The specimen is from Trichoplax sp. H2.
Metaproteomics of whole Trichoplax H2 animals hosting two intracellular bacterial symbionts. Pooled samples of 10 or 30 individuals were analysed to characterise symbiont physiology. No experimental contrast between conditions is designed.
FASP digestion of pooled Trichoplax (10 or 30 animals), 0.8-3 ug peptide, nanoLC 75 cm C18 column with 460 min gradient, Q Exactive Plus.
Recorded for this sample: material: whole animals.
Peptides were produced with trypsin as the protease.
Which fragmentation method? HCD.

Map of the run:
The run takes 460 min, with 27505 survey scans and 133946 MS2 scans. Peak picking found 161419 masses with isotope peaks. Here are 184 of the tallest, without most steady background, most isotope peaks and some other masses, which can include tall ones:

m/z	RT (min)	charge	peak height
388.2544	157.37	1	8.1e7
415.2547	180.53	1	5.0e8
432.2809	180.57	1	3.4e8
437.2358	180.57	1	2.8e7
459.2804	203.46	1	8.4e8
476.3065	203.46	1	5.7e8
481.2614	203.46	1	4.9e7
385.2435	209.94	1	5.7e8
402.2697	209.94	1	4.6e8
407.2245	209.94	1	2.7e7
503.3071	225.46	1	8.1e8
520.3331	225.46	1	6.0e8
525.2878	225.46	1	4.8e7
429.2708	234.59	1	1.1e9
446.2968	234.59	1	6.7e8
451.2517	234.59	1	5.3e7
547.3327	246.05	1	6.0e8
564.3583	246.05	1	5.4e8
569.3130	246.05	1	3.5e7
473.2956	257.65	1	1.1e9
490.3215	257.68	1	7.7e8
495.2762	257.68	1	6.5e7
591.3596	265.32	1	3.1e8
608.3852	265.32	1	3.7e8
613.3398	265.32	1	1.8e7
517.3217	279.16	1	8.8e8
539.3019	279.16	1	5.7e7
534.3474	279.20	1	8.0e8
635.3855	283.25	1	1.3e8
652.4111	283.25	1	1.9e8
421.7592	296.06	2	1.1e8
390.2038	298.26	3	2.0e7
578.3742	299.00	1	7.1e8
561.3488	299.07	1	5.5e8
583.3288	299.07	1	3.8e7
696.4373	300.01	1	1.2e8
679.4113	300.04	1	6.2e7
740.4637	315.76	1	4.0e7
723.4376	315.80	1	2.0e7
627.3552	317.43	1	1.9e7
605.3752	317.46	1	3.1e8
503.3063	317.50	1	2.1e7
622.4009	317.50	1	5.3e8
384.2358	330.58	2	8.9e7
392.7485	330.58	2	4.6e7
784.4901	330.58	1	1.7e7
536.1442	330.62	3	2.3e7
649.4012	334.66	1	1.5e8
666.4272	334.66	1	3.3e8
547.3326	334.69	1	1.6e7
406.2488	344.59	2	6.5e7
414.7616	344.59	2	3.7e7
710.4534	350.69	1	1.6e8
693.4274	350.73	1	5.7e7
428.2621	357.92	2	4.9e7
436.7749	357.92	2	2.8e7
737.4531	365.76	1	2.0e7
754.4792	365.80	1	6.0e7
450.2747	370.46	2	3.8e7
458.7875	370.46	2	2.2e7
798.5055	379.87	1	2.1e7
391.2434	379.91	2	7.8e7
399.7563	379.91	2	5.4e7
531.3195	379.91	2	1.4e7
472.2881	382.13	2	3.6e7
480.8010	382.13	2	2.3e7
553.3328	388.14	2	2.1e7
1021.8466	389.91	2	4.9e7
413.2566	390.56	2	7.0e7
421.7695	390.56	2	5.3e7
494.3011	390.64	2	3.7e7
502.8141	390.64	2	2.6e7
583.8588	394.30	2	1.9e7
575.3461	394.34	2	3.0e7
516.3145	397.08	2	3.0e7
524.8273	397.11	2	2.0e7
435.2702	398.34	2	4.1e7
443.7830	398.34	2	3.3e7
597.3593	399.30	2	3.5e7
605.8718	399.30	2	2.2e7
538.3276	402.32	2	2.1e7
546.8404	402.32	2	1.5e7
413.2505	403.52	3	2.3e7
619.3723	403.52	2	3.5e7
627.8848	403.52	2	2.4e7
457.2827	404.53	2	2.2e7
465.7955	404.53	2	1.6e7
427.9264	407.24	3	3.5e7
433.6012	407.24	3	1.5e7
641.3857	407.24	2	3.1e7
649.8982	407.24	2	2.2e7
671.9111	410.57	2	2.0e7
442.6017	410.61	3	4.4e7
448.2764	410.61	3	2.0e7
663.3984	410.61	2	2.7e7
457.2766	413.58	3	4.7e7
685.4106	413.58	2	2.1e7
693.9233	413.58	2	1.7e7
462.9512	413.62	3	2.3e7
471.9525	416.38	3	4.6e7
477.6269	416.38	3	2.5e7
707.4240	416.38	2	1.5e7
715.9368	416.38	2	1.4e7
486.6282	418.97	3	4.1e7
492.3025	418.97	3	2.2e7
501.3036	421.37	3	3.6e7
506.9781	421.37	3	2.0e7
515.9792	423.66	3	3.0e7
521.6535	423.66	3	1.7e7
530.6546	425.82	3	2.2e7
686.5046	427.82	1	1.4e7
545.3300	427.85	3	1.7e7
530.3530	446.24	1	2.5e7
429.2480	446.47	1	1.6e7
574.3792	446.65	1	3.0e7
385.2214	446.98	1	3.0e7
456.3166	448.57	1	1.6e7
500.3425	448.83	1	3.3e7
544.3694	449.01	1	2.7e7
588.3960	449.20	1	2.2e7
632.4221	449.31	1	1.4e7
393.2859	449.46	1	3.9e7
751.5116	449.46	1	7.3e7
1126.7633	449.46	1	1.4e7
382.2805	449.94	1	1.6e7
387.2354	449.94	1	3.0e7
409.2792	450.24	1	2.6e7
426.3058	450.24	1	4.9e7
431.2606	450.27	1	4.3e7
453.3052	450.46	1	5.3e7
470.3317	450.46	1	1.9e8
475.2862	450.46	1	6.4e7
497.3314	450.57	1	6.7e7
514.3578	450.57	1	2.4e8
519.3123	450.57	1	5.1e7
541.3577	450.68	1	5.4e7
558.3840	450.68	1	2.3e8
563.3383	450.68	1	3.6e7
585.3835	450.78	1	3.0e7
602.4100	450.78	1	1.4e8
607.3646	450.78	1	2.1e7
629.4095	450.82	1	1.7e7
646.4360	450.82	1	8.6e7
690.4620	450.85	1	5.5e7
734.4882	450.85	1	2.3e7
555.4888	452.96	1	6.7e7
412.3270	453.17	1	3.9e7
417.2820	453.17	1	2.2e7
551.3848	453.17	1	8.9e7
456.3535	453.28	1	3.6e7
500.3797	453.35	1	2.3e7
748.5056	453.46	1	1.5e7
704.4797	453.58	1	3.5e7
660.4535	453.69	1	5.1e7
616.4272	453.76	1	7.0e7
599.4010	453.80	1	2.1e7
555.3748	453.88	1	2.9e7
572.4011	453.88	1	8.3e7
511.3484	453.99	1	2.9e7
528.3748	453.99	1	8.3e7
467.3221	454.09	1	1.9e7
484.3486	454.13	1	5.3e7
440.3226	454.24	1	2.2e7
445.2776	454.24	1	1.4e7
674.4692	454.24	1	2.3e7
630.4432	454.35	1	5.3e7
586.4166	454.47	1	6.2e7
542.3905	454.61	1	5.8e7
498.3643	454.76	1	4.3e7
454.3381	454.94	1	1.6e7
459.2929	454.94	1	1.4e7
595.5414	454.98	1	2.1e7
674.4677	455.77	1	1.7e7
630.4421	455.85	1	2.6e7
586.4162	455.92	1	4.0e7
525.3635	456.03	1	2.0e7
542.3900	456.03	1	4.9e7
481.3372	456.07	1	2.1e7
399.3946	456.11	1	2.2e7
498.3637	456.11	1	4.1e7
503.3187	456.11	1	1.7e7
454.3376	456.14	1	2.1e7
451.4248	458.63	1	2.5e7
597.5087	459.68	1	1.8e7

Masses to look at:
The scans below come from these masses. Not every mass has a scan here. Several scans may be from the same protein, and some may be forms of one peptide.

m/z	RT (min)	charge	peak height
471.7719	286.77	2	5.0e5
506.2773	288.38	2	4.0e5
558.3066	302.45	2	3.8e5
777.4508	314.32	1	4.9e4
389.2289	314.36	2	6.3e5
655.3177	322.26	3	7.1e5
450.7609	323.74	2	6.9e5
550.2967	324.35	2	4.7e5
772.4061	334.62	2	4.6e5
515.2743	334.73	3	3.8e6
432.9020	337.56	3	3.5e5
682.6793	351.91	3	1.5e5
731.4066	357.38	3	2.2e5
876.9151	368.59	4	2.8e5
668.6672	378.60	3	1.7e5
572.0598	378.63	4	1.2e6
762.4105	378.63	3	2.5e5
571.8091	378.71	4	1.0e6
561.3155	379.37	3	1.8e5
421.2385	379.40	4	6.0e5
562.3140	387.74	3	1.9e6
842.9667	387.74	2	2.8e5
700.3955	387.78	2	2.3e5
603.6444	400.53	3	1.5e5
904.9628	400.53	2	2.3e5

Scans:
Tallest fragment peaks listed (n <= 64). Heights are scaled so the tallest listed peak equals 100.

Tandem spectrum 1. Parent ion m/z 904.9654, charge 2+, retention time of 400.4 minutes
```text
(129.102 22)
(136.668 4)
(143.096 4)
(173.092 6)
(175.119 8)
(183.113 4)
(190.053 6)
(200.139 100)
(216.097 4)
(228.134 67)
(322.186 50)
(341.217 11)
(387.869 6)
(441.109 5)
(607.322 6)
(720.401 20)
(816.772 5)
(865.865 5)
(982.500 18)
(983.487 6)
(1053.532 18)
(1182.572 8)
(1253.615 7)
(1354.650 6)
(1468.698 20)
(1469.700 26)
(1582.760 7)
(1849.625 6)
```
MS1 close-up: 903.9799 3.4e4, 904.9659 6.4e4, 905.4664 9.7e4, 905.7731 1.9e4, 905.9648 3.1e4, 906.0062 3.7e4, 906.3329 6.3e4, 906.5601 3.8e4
First choice: NIINTAEAFDLGLDFR [0.99]
Fragment matches:
173.09,internal-TA
175.12,y1+
200.14,a2+
216.10,internal-NT
228.13,b2+
322.19,y2+
341.22,b3+
607.32,y5+
720.40,y6+
982.50,y8+
1053.53,y9+
1182.57,y10+
1253.62,y11+
1354.65,y12+
1468.70,y13+
1469.70,b14-H2O+

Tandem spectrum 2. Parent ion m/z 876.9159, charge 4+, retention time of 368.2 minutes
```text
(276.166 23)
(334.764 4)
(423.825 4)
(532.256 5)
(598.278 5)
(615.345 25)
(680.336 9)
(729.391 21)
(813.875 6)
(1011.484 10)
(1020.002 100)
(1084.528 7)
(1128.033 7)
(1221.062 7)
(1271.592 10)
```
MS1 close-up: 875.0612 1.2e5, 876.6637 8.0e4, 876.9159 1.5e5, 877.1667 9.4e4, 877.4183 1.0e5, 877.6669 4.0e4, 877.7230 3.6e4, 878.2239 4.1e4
First choice: SMKVDNSSLTGESEPQVRLPEC(+57.02)TNDNPIETR isolated at M+1 [0.90]
Fragment matches:
276.17,y2+
532.26,b10++
615.35,y5+
680.34,y17+++
729.39,y6+
1011.48,y17-NH3++
1020.00,y17++
1084.53,y18++
1128.03,y19++
1221.06,y21++
1271.59,y22++

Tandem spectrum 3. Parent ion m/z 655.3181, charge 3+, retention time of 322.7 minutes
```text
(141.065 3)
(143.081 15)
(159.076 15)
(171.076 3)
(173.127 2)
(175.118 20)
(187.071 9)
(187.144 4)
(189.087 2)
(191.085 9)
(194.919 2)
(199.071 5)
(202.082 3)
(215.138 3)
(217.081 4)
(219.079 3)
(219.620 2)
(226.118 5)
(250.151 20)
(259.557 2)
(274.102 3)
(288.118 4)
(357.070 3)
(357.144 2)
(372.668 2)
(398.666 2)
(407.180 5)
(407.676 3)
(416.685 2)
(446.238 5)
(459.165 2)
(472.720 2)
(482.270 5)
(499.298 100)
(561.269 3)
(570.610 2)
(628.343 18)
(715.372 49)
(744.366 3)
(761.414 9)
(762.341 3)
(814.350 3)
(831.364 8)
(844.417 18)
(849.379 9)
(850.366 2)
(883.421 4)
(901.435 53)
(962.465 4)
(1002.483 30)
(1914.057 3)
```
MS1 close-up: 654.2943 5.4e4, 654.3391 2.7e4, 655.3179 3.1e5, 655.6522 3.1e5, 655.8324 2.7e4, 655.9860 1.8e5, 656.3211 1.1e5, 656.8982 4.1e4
First choice: SMKVDNSSLTGESEPQVR [0.99]
Fragment matches:
141.07,internal-TG-H2O
159.08,internal-TG
175.12,y1+
187.07,internal-GE
187.14,internal-LT-CO
189.09,internal-ES-CO
191.09,a2+
199.07,internal-ES-H2O
202.08,internal-NS
215.14,internal-LT
217.08,internal-ES
219.08,b2+
226.12,internal-PQ
250.15,y4++
274.10,internal-GES
288.12,internal-TGE
372.67,b7-H2O++
446.24,b4+
482.27,y4-NH3+
499.30,y4+
561.27,b5+
628.34,y5+
715.37,y6+
762.34,b7+
831.36,b8-H2O+
844.42,y7+
849.38,b8+
883.42,y8-H2O+
901.44,y8+
962.47,b9+
1002.48,y9+

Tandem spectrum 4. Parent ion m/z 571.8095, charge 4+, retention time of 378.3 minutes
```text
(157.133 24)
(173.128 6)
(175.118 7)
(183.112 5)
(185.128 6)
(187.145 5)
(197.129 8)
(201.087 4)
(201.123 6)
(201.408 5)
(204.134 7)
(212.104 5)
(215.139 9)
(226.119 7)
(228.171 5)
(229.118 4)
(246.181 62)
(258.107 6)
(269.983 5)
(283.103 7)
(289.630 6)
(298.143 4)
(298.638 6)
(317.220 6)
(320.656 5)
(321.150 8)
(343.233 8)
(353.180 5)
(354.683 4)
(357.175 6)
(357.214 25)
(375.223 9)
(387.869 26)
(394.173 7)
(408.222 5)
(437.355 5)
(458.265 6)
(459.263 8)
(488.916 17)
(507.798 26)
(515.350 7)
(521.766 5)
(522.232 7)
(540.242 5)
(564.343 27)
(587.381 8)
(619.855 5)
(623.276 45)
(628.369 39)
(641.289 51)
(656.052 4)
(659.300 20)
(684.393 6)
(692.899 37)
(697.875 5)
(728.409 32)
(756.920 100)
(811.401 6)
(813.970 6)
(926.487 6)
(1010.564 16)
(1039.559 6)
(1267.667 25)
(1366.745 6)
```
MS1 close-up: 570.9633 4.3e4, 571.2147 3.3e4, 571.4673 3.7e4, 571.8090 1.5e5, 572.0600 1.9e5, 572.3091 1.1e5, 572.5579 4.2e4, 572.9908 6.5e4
First choice: EGNKETIGAEQLVRGDLVEVK [0.99]
Fragment matches:
187.15,internal-TI-CO
197.13,internal-TI-H2O
201.09,internal-AE
201.12,internal-DL-CO
215.14,internal-TI
228.17,y2-H2O+
229.12,internal-DL
246.18,y2+
258.11,internal-EQ
283.10,b3-H2O+
321.15,b6-H2O++
357.21,y3-H2O+
375.22,y3+
458.27,y8++
507.80,y9++
540.24,b5-H2O+
564.34,y10++
587.38,y5+
619.86,y11-NH3++
628.37,y11++
641.29,b6-H2O+
659.30,b6+
684.39,y6-H2O+
692.90,y12++
728.41,y13++
756.92,y14++
811.40,b8-H2O+

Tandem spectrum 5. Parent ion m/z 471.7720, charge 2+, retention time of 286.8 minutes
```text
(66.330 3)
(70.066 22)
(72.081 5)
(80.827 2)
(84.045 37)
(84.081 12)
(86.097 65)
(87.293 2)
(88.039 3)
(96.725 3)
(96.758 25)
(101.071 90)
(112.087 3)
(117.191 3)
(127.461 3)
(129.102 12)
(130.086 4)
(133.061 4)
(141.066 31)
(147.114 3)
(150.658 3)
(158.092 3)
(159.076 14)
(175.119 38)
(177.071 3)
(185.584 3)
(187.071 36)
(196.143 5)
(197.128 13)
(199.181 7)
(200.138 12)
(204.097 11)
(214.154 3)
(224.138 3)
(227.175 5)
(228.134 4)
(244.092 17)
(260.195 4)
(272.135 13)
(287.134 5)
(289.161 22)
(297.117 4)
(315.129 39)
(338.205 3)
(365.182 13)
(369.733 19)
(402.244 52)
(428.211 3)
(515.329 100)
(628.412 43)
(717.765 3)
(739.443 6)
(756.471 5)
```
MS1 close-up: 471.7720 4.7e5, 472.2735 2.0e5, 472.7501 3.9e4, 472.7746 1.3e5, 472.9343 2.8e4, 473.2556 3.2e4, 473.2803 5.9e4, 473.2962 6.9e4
First choice: ADQILINR [0.99]
Fragment matches:
84.05,imm Q-NH3
86.10,imm L/I
88.04,imm D
101.07,imm Q
112.09,imm R-NH3
158.09,y1-NH3+
159.08,a2+
175.12,y1+
187.07,b2+
199.18,internal-IL-CO
200.14,internal-IN-CO
227.18,internal-IL
228.13,internal-IN
244.09,internal-DQ
272.14,y2-NH3+
287.13,a3+
289.16,y2+
297.12,b3-H2O+
315.13,b3+
402.24,y3+
428.21,b4+
515.33,y4+
628.41,y5+
739.44,y6-NH3+
756.47,y6+

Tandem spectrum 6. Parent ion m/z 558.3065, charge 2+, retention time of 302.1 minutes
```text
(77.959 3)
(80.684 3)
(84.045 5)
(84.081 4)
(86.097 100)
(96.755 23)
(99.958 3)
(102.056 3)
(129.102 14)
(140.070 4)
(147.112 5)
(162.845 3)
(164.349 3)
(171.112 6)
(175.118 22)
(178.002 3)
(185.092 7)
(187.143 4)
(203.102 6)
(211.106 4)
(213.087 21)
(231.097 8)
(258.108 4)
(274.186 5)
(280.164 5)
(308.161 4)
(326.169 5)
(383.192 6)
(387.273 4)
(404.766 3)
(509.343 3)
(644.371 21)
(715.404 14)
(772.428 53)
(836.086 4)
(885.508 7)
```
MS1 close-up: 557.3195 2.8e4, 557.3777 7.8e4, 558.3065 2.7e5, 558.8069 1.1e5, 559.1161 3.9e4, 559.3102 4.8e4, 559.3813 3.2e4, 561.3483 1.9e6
First choice: ETIGAEQLVR [0.99]
Fragment matches:
84.05,imm E-H2O
86.10,imm L/I
102.06,a1+
171.11,internal-IG
175.12,y1+
203.10,a2+
213.09,b2-H2O+
231.10,b2+
258.11,internal-EQ
274.19,y2+
326.17,b3-H2O+
383.19,b4-H2O+
387.27,y3+
644.37,y5+
715.40,y6+
772.43,y7+
885.51,y8+

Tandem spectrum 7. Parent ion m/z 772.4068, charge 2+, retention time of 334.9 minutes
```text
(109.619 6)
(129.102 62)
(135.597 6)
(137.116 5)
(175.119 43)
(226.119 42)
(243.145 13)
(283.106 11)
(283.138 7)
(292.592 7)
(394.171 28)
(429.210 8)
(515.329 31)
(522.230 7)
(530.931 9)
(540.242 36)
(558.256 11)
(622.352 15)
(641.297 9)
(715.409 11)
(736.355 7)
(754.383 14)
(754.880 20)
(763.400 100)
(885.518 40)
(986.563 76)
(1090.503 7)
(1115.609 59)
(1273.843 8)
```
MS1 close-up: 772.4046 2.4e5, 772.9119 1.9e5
Compared with scan 6, the neutral mass is about 428.20 Da heavier. Shared peaks include scan 6's y1+, y6+ and y8+.
First choice: EGNKETIGAEQLVR [0.99]
Fragment matches:
175.12,y1+
243.15,internal-NK
283.11,b3-H2O+
429.21,b4+
515.33,y4+
540.24,b5-H2O+
558.26,b5+
622.35,y11++
641.30,b6-H2O+
715.41,y6+
754.38,b7-H2O+
763.40,precursor-H2O++
885.52,y8+
986.56,y9+
1115.61,y10+

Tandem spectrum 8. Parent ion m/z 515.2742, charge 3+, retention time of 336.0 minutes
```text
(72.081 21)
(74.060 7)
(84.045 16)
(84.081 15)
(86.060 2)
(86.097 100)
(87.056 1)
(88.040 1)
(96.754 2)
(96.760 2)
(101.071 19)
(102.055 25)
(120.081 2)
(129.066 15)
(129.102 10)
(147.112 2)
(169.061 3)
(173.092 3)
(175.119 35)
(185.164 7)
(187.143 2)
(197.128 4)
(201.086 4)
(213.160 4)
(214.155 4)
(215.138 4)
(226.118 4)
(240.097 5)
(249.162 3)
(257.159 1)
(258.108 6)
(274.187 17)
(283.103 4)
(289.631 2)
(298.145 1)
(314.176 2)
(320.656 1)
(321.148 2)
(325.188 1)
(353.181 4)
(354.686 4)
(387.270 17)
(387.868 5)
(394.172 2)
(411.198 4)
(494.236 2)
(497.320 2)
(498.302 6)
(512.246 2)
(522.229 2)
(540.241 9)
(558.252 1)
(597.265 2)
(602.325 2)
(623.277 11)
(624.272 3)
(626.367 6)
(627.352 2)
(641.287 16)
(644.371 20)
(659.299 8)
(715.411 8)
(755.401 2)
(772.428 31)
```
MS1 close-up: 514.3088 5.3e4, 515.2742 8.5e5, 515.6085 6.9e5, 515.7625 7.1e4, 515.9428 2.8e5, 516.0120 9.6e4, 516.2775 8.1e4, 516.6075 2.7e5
The same neutral mass as scan 7, in a different charge state. The peaks in common include scan 7's b5+, y1+ and y6+.
First choice: EGNKETIGAEQLVR [0.99]
Fragment matches:
72.08,imm V
74.06,imm T
84.05,imm E-H2O
84.08,imm K-NH3
86.10,imm L/I
87.06,imm N
101.07,imm Q
102.06,a1+
129.07,internal-GA
169.06,b2-H2O+
173.09,internal-AE-CO
175.12,y1+
185.16,internal-LV-CO
187.14,internal-TI-CO
197.13,internal-TI-H2O
201.09,internal-AE
213.16,internal-LV
215.14,internal-TI
240.10,internal-EQ-H2O
257.16,y2-NH3+
258.11,internal-EQ
274.19,y2+
283.10,b3-H2O+
314.18,y5-NH3++
321.15,b6-H2O++
387.27,y3+
411.20,b4-H2O+
497.32,y4-H2O+
498.30,y4-NH3+
540.24,b5-H2O+
558.25,b5+
626.37,y5-H2O+
641.29,b6-H2O+
644.37,y5+
659.30,b6+
715.41,y6+
755.40,y7-NH3+
772.43,y7+

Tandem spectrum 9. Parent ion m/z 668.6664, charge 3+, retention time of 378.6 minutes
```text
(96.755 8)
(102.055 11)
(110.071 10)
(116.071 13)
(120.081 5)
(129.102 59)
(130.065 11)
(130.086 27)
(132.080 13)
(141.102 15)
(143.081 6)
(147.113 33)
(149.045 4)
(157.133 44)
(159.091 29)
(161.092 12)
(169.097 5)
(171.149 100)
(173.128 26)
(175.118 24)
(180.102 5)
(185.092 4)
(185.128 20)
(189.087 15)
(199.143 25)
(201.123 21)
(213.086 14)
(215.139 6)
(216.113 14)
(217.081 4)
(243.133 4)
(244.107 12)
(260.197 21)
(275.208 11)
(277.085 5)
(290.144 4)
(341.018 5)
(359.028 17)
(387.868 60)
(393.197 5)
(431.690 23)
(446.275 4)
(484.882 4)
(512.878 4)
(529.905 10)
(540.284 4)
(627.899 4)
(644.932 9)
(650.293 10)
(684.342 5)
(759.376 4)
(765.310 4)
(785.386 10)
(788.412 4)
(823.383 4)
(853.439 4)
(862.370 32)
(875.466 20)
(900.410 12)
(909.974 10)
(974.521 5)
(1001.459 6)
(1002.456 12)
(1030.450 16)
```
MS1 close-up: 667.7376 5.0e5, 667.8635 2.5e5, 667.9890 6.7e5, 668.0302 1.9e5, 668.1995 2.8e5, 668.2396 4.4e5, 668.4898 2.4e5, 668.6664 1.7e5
First choice: KGFLGTGVDVPAPDMGTGER [0.90]
Fragment matches:
102.06,imm E
120.08,imm F
169.10,b2-NH3+
175.12,y1+
431.69,y8++
446.28,b4+
650.29,y6+
765.31,y7+
862.37,y8+
875.47,b9+
974.52,b10+
1030.45,y10+

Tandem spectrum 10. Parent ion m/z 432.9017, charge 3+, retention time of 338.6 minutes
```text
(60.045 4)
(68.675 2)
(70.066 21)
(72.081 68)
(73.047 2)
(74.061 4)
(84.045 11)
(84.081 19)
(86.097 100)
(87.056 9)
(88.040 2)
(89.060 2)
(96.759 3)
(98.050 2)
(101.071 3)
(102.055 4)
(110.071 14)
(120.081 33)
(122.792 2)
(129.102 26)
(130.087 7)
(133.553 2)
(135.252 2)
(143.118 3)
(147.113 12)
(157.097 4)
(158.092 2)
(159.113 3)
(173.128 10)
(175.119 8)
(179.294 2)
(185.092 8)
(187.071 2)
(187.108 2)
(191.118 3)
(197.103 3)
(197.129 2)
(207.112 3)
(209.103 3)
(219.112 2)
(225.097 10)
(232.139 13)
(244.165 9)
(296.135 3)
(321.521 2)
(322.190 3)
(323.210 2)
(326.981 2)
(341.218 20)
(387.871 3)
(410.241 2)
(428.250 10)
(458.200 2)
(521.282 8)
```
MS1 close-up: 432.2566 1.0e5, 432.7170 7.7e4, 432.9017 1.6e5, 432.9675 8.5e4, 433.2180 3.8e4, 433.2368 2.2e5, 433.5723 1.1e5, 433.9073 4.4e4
First choice: ERDGLNALSPPK [0.90]
Fragment matches:
60.05,imm S
70.07,imm P
74.06,y1++
84.05,imm E-H2O
84.08,imm K-NH3
86.10,imm L/I
87.06,imm N
88.04,imm D
102.06,a1+
129.10,y1-H2O+
130.09,y1-NH3+
147.11,y1+
244.17,y2+
323.21,y3-H2O+
341.22,y3+
410.24,y4-H2O+
428.25,y4+
458.20,b4+

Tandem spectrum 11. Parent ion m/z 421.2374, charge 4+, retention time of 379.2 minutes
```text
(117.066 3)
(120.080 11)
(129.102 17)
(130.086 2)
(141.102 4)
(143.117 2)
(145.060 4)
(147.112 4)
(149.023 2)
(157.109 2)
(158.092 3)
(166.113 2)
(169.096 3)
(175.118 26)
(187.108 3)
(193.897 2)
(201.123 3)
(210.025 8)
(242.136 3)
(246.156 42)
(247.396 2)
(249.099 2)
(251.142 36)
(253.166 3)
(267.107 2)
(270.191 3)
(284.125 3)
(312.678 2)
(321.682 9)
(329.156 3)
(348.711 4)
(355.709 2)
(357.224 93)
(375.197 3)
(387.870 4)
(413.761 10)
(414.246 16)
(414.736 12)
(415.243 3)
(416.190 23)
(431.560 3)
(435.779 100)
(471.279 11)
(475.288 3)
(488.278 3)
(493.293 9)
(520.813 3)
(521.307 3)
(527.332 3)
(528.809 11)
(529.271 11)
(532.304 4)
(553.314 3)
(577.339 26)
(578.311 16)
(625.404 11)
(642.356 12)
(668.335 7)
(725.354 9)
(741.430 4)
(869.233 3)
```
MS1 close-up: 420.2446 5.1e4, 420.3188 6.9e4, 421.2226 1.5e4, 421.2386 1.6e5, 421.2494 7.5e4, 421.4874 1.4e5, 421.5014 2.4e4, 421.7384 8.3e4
First choice: SGDRIPADIRIIEAR [0.99]
Fragment matches:
117.07,a2+
141.10,internal-PA-CO
145.06,b2+
157.11,y1-H2O+
158.09,y1-NH3+
169.10,internal-PA
175.12,y1+
246.16,y2+
270.19,internal-RI
284.13,internal-PAD
329.16,internal-GDR
375.20,y3+
416.19,b4+
435.78,y7++
488.28,y4+
493.29,y8++
528.81,y9++
529.27,b5+
532.30,y14+++
577.34,y10++

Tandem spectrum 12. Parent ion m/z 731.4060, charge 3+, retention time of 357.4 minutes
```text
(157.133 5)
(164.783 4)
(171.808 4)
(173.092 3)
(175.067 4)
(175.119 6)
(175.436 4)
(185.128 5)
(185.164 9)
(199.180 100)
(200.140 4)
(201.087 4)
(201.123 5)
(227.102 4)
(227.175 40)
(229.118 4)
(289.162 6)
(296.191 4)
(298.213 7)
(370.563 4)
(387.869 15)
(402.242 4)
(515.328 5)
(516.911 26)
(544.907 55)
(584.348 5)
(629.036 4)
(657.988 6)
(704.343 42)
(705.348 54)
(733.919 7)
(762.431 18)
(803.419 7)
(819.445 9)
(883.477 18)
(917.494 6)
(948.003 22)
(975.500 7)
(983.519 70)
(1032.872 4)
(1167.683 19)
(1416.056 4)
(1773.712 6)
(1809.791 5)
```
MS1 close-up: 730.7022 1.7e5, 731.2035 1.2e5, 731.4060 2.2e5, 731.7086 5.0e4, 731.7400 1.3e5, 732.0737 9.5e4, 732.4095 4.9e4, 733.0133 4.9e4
Compared with scan 5, this peptide measures about 1249.67 Da heavier. Shared peaks include that scan's y1+, y2+, y3+ and y4+.
First choice: IIAEGANGPTTPKADQILINR [0.99]
Fragment matches:
157.13,internal-IA-CO
173.09,internal-AE-CO
175.12,y1+
185.13,internal-IA
199.18,a2+
200.14,internal-KA
201.09,internal-AE
227.18,b2+
289.16,y2+
298.21,b3+
402.24,y3+
515.33,y4+
584.35,y10++
733.92,y13++
762.43,y14++
819.45,y15++
883.48,y17++
948.00,y18++
983.52,y19++
1167.68,y10+

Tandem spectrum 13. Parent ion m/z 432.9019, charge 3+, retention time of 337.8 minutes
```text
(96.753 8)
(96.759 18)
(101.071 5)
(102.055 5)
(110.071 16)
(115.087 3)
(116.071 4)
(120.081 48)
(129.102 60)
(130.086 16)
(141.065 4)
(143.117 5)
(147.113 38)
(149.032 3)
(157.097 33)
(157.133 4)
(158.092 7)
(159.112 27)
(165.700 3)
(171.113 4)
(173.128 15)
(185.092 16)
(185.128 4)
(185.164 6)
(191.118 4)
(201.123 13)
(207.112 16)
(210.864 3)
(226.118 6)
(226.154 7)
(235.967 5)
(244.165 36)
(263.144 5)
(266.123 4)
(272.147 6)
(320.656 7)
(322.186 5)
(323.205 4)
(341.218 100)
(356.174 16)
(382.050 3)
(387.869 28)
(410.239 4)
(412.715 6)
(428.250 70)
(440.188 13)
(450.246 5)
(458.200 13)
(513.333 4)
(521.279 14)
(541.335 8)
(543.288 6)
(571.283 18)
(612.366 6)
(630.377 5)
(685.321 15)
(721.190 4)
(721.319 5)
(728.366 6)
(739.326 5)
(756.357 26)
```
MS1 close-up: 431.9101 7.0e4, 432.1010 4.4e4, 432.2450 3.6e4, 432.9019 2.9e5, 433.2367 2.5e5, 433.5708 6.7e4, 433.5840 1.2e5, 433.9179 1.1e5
Same precursor as scan 10. The peaks in common include that scan's b4+, y1+, y2+, y3+ and y4+.
First choice: ERDGLNALSPPK [0.99]
Fragment matches:
102.06,a1+
129.10,y1-H2O+
130.09,y1-NH3+
147.11,y1+
157.10,internal-SP-CO
157.13,internal-AL-CO
171.11,y3++
173.13,internal-LS-CO
185.09,internal-SP
185.13,internal-AL
201.12,internal-LS
226.15,y2-H2O+
244.17,y2+
323.21,y3-H2O+
341.22,y3+
410.24,y4-H2O+
428.25,y4+
440.19,b4-H2O+
458.20,b4+
541.34,y5+
543.29,a5+
571.28,b5+
612.37,y6+
685.32,b6+
728.37,a7+
739.33,b7-NH3+
756.36,b7+

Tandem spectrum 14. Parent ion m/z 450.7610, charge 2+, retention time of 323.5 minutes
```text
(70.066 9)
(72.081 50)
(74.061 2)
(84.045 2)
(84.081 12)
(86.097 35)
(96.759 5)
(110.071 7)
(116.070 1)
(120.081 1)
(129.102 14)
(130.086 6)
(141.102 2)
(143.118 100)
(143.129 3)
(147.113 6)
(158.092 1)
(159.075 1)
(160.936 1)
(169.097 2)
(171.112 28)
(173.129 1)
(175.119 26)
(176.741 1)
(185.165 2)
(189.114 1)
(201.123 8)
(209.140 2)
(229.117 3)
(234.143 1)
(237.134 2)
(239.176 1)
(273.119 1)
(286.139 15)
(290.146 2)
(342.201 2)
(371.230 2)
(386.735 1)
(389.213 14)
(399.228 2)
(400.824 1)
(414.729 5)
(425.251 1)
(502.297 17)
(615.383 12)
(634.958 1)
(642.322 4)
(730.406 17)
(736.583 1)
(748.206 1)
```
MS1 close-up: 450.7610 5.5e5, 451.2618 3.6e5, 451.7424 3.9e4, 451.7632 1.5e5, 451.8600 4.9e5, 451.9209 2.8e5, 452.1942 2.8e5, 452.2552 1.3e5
First choice: AVDLLVDR [0.99]
Fragment matches:
72.08,imm V
86.10,imm L/I
143.12,a2+
158.09,y1-NH3+
171.11,b2+
175.12,y1+
201.12,internal-DL-CO
229.12,internal-DL
273.12,y2-NH3+
286.14,b3+
290.15,y2+
342.20,internal-DLL
371.23,a4+
389.21,y3+
399.23,b4+
502.30,y4+
615.38,y5+
730.41,y6+

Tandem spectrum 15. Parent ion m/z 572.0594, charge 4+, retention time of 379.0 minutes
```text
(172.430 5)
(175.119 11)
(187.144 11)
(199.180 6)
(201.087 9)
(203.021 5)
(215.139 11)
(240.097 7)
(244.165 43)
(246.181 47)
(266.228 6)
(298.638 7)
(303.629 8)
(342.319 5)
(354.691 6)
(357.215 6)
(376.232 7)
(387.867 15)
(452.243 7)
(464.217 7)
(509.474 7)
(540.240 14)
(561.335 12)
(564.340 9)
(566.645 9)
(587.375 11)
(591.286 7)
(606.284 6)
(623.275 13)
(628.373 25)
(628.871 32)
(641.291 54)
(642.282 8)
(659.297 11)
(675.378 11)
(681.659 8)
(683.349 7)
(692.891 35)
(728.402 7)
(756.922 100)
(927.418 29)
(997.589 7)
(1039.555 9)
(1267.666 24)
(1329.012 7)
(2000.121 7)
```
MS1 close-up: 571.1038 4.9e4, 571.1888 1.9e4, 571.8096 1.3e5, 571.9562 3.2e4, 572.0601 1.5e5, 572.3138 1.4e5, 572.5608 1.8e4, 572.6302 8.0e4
First choice: EGNKETIGAEQLVRGDLVEVK isolated at M+1 [0.90]
Fragment matches:
187.14,internal-TI-CO
201.09,internal-AE
215.14,internal-TI
246.18,y2+
357.22,y3-H2O+
540.24,b5-H2O+
564.34,y10++
587.38,y5+
628.37,y11++
628.87,y11++ isotope
641.29,b6-H2O+
659.30,b6+
692.89,y12++
728.40,y13++
756.92,y14++

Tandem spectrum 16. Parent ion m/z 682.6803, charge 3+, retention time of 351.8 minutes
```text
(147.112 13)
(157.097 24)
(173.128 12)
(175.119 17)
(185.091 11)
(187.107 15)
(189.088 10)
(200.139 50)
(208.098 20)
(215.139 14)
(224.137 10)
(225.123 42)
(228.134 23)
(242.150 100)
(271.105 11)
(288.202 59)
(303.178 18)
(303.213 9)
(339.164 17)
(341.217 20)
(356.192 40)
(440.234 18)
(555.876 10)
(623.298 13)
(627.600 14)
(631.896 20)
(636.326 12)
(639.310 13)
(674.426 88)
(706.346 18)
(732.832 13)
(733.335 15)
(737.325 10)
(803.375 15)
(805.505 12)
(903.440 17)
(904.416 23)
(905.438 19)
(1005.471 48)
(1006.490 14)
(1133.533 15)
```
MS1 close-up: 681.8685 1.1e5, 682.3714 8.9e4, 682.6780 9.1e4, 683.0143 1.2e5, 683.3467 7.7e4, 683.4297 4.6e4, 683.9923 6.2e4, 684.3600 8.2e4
First choice: LQNLITTEQTTDTFHQR [0.99]
Fragment matches:
175.12,y1+
224.14,b2-H2O+
225.12,b2-NH3+
242.15,b2+
303.18,y2+
339.16,b3-NH3+
341.22,internal-NLI
356.19,b3+
440.23,y3+
732.83,y12++
733.34,y12++ isotope
803.38,y6+
904.42,y7+
1005.47,y8+
1133.53,y9+

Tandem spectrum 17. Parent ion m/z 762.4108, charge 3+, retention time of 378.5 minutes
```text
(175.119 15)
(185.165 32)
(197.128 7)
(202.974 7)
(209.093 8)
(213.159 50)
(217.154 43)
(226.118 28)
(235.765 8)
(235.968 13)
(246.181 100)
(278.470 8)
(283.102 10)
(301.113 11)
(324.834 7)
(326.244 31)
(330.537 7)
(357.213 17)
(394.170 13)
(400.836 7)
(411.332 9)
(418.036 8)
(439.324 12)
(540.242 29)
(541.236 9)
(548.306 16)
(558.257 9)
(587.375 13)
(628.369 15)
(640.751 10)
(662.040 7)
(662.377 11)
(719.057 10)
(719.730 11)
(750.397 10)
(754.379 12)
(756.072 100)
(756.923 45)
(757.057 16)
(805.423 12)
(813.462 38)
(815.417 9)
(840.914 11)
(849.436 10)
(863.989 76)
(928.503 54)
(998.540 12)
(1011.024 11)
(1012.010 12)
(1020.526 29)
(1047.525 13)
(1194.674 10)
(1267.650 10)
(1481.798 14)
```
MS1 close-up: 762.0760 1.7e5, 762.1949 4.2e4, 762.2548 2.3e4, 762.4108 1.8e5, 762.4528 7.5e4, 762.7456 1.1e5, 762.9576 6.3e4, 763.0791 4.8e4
First choice: EGNKETIGAEQLVRGDLVEVK isolated at M+1 [0.90]
Fragment matches:
185.17,internal-LV-CO
213.16,internal-LV
246.18,y2+
283.10,b3-H2O+
301.11,b3+
357.21,y3-H2O+
540.24,b5-H2O+
558.26,b5+
587.38,y5+
628.37,y11++
662.04,y18+++
662.38,y18+++ isotope
719.06,y20+++
754.38,b7-H2O+
756.07,precursor-H2O+++
756.92,y14++
813.46,y15++
840.91,b16-NH3++
849.44,b16++
863.99,y16++
928.50,y17++
1011.02,b19-H2O++

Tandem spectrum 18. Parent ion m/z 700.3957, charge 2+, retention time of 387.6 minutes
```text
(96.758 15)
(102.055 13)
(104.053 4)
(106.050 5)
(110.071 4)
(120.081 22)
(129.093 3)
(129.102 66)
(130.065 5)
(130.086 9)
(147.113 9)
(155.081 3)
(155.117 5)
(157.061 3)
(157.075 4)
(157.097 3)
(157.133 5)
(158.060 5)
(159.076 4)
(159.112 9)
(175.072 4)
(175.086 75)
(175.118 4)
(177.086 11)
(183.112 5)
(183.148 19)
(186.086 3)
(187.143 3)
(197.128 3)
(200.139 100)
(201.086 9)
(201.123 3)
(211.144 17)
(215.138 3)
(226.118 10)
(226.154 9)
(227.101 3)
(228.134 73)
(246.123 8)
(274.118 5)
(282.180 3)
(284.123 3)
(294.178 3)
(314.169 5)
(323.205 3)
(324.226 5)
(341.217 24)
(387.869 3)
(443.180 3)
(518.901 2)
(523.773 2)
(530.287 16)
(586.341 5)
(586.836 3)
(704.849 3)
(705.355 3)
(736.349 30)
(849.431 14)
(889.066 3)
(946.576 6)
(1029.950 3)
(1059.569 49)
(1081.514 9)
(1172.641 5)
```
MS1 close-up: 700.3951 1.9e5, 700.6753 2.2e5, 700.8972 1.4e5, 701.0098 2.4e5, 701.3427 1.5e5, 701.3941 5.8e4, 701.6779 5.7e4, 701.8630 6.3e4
First choice: NILPILPSEEFK [0.99]
Fragment matches:
102.06,imm E
120.08,imm F
129.10,y1-H2O+
130.09,y1-NH3+
147.11,y1+
183.15,internal-LP-CO
200.14,a2+
211.14,internal-LP
228.13,b2+
294.18,y2+
323.21,b3-H2O+
324.23,internal-ILP
341.22,b3+
530.29,y9++
586.84,y10++
736.35,y6+
849.43,y7+
1059.57,y9+
1172.64,y10+

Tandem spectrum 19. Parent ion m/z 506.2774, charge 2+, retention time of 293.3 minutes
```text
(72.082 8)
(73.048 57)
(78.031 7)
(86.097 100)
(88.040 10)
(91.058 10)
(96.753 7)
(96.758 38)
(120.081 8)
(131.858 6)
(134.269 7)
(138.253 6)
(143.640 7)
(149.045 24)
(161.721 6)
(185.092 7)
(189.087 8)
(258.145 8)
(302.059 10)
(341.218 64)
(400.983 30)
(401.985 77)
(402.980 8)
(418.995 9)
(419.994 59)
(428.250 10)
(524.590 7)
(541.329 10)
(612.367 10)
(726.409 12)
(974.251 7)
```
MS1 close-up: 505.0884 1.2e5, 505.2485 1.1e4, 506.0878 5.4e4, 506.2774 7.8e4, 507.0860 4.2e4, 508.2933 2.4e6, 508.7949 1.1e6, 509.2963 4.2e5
Relative to scan 13, this peptide measures about 285.14 Da lighter. Recurring here: that scan's y3+, y4+, y5+ and y6+.
First choice: DGLNALSPPK [0.99]
Fragment matches:
86.10,imm L/I
88.04,a1+
258.15,a3+
341.22,y3+
428.25,y4+
541.33,y5+
612.37,y6+
726.41,y7+

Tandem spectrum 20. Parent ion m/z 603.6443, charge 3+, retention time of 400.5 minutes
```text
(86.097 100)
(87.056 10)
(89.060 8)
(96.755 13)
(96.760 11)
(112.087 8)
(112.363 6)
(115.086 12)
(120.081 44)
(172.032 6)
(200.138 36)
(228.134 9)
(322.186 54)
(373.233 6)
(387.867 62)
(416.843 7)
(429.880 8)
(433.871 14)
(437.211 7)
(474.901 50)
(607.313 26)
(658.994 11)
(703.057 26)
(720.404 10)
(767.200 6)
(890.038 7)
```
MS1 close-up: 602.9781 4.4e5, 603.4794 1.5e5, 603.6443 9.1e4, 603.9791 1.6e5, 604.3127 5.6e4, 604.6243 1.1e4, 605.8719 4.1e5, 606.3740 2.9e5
Same neutral mass as scan 1, at another charge and at about the same time. The peaks in common include that scan's b2+, y2+, y5+ and y6+.
First choice: NIINTAEAFDLGLDFR [0.90]
Fragment matches:
86.10,imm L/I
87.06,a1+
112.09,imm R-NH3
120.08,imm F
200.14,a2+
228.13,b2+
322.19,y2+
437.21,y3+
607.31,y5+
720.40,y6+

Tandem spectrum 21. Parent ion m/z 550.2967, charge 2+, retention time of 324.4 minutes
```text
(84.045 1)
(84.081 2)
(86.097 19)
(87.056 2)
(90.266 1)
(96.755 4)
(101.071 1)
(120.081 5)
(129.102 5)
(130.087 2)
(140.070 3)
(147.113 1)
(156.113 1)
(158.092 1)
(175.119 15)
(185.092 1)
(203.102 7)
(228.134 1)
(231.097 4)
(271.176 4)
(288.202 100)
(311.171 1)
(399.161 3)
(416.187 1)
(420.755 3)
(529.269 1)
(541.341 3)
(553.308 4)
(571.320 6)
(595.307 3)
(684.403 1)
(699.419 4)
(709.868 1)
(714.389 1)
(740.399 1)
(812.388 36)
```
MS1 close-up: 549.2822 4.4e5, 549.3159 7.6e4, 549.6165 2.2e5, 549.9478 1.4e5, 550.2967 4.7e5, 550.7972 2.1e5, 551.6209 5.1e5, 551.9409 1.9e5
Against scan 11, the neutral mass is about 582.34 Da lighter. The peaks in common include scan 11's b4+, b5+ and y1+.
First choice: SGDRIPADIR [0.99]
Fragment matches:
86.10,imm L/I
158.09,y1-NH3+
175.12,y1+
271.18,y2-NH3+
288.20,y2+
399.16,b4-NH3+
416.19,b4+
420.76,y7++
529.27,b5+
553.31,y5-H2O+
571.32,y5+
684.40,y6+
812.39,b8+

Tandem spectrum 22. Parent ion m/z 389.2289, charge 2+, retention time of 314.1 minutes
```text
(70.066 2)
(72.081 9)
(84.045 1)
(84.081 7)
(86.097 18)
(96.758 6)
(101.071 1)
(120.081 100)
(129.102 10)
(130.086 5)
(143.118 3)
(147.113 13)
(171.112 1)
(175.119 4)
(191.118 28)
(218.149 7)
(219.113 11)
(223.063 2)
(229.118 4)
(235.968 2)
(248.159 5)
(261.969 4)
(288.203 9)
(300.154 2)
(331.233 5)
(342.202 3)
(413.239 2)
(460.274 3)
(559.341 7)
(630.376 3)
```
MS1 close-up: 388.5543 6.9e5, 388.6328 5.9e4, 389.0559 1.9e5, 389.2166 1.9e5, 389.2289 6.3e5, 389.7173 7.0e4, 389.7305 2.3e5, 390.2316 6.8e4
First choice: FAVELAK [0.99]
Fragment matches:
72.08,imm V
84.05,imm E-H2O
84.08,imm K-NH3
86.10,imm L/I
120.08,imm F
129.10,y1-H2O+
130.09,y1-NH3+
143.12,internal-AV-CO
147.11,y1+
171.11,internal-AV
191.12,a2+
218.15,y2+
219.11,b2+
229.12,internal-VE
300.15,internal-AVE
331.23,y3+
342.20,internal-VEL
413.24,internal-AVEL
460.27,y4+
559.34,y5+
630.38,y6+

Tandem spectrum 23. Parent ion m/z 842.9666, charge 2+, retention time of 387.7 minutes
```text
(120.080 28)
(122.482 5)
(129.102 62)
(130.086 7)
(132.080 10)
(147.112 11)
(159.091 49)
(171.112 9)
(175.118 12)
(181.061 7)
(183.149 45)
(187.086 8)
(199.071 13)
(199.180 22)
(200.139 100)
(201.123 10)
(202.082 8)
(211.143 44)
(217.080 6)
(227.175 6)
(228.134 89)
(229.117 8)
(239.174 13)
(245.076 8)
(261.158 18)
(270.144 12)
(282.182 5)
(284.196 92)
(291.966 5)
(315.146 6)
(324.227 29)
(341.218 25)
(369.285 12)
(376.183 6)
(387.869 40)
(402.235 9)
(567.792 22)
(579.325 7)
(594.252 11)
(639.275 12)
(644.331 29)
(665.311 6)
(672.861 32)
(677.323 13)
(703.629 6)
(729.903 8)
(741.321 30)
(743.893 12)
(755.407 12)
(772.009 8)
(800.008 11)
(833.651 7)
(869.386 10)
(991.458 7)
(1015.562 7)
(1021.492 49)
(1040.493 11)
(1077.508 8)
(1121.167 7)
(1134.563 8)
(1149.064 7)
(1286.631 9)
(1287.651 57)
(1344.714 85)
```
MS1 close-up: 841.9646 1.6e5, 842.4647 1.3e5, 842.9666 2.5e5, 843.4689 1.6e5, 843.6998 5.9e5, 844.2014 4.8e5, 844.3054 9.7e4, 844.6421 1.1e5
Against scan 18, this peptide measures about 285.14 Da heavier. The peaks in common include scan 18's b2+ and b3+. Shifted by that mass, divided by the ion's charge: that scan's y2+ to 579.33 (y4+ here), y6+ to 1021.49 (y8+ here), y9+ to 1344.71 (y11+ here), y9++ to 672.86 (y11++ here).
First choice: NILPILPSEEFKER [0.90]
Fragment matches:
120.08,imm F
175.12,y1+
200.14,a2+
228.13,b2+
324.23,internal-ILP
341.22,b3+
567.79,y9++
579.33,y4+
672.86,y11++
1021.49,y8+
1344.71,y11+

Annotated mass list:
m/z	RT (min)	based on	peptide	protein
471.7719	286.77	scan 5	ADQILINR	Glutamate dehydrogenase (B3SB32)
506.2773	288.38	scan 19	DGLNALSPPK	Sodium/potassium-transporting ATPase subunit alpha (B3RIH3)
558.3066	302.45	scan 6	ETIGAEQLVR	Sodium/potassium-transporting ATPase subunit alpha (B3RIH3)
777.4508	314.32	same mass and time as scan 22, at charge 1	FAVELAK	Glutamate dehydrogenase (B3SB32)
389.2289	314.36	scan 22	FAVELAK	Glutamate dehydrogenase (B3SB32)
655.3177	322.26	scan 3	SMKVDNSSLTGESEPQVR	Sodium/potassium-transporting ATPase subunit alpha (B3RIH3)
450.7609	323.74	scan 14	AVDLLVDR	Glutamate dehydrogenase (B3SB32)
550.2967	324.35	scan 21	SGDRIPADIR	Sodium/potassium-transporting ATPase subunit alpha (B3RIH3)
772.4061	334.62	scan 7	EGNKETIGAEQLVR	Sodium/potassium-transporting ATPase subunit alpha (B3RIH3)
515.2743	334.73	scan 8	EGNKETIGAEQLVR	Sodium/potassium-transporting ATPase subunit alpha (B3RIH3)
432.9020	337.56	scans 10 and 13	ERDGLNALSPPK	Sodium/potassium-transporting ATPase subunit alpha (B3RIH3)
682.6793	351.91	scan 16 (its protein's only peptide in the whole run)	LQNLITTEQTTDTFHQR	Nitric oxide synthase (B3S994) (rests on one peptide)
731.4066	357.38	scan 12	IIAEGANGPTTPKADQILINR	Glutamate dehydrogenase (B3SB32)
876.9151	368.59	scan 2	SMKVDNSSLTGESEPQVRLPEC(+57.02)TNDNPIETR isolated at M+1	Sodium/potassium-transporting ATPase subunit alpha (B3RIH3)
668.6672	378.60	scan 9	KGFLGTGVDVPAPDMGTGER	Glutamate dehydrogenase (B3SB32)
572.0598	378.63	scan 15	EGNKETIGAEQLVRGDLVEVK isolated at M+1	Sodium/potassium-transporting ATPase subunit alpha (B3RIH3)
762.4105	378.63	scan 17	EGNKETIGAEQLVRGDLVEVK isolated at M+1	Sodium/potassium-transporting ATPase subunit alpha (B3RIH3)
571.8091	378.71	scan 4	EGNKETIGAEQLVRGDLVEVK	Sodium/potassium-transporting ATPase subunit alpha (B3RIH3)
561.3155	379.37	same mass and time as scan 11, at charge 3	SGDRIPADIRIIEAR	Sodium/potassium-transporting ATPase subunit alpha (B3RIH3)
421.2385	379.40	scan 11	SGDRIPADIRIIEAR	Sodium/potassium-transporting ATPase subunit alpha (B3RIH3)
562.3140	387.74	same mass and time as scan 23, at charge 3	NILPILPSEEFKER	Glutamate dehydrogenase (B3SB32)
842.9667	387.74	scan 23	NILPILPSEEFKER	Glutamate dehydrogenase (B3SB32)
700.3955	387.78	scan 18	NILPILPSEEFK	Glutamate dehydrogenase (B3SB32)
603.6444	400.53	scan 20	NIINTAEAFDLGLDFR	Glutamate dehydrogenase (B3SB32)
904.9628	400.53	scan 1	NIINTAEAFDLGLDFR	Glutamate dehydrogenase (B3SB32)

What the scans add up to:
- Scans 1, 5, 9, 12, 14, 18, 20, 22 and 23: 8 peptides of Glutamate dehydrogenase (TRIADDRAFT_36699, B3SB32, Trichoplax adhaerens). These scans cover residues 25-32, 156-182, 351-371, 435-448 and 472-487 of its 515 residues.
- Scans 2, 3, 4, 6, 7, 8, 10, 11, 13, 15, 17, 19 and 21: 9 peptides of Sodium/potassium-transporting ATPase subunit alpha (TRIADDRAFT_63163, B3RIH3, Trichoplax adhaerens). These scans cover residues 42-53 and 143-209 of its 991 residues.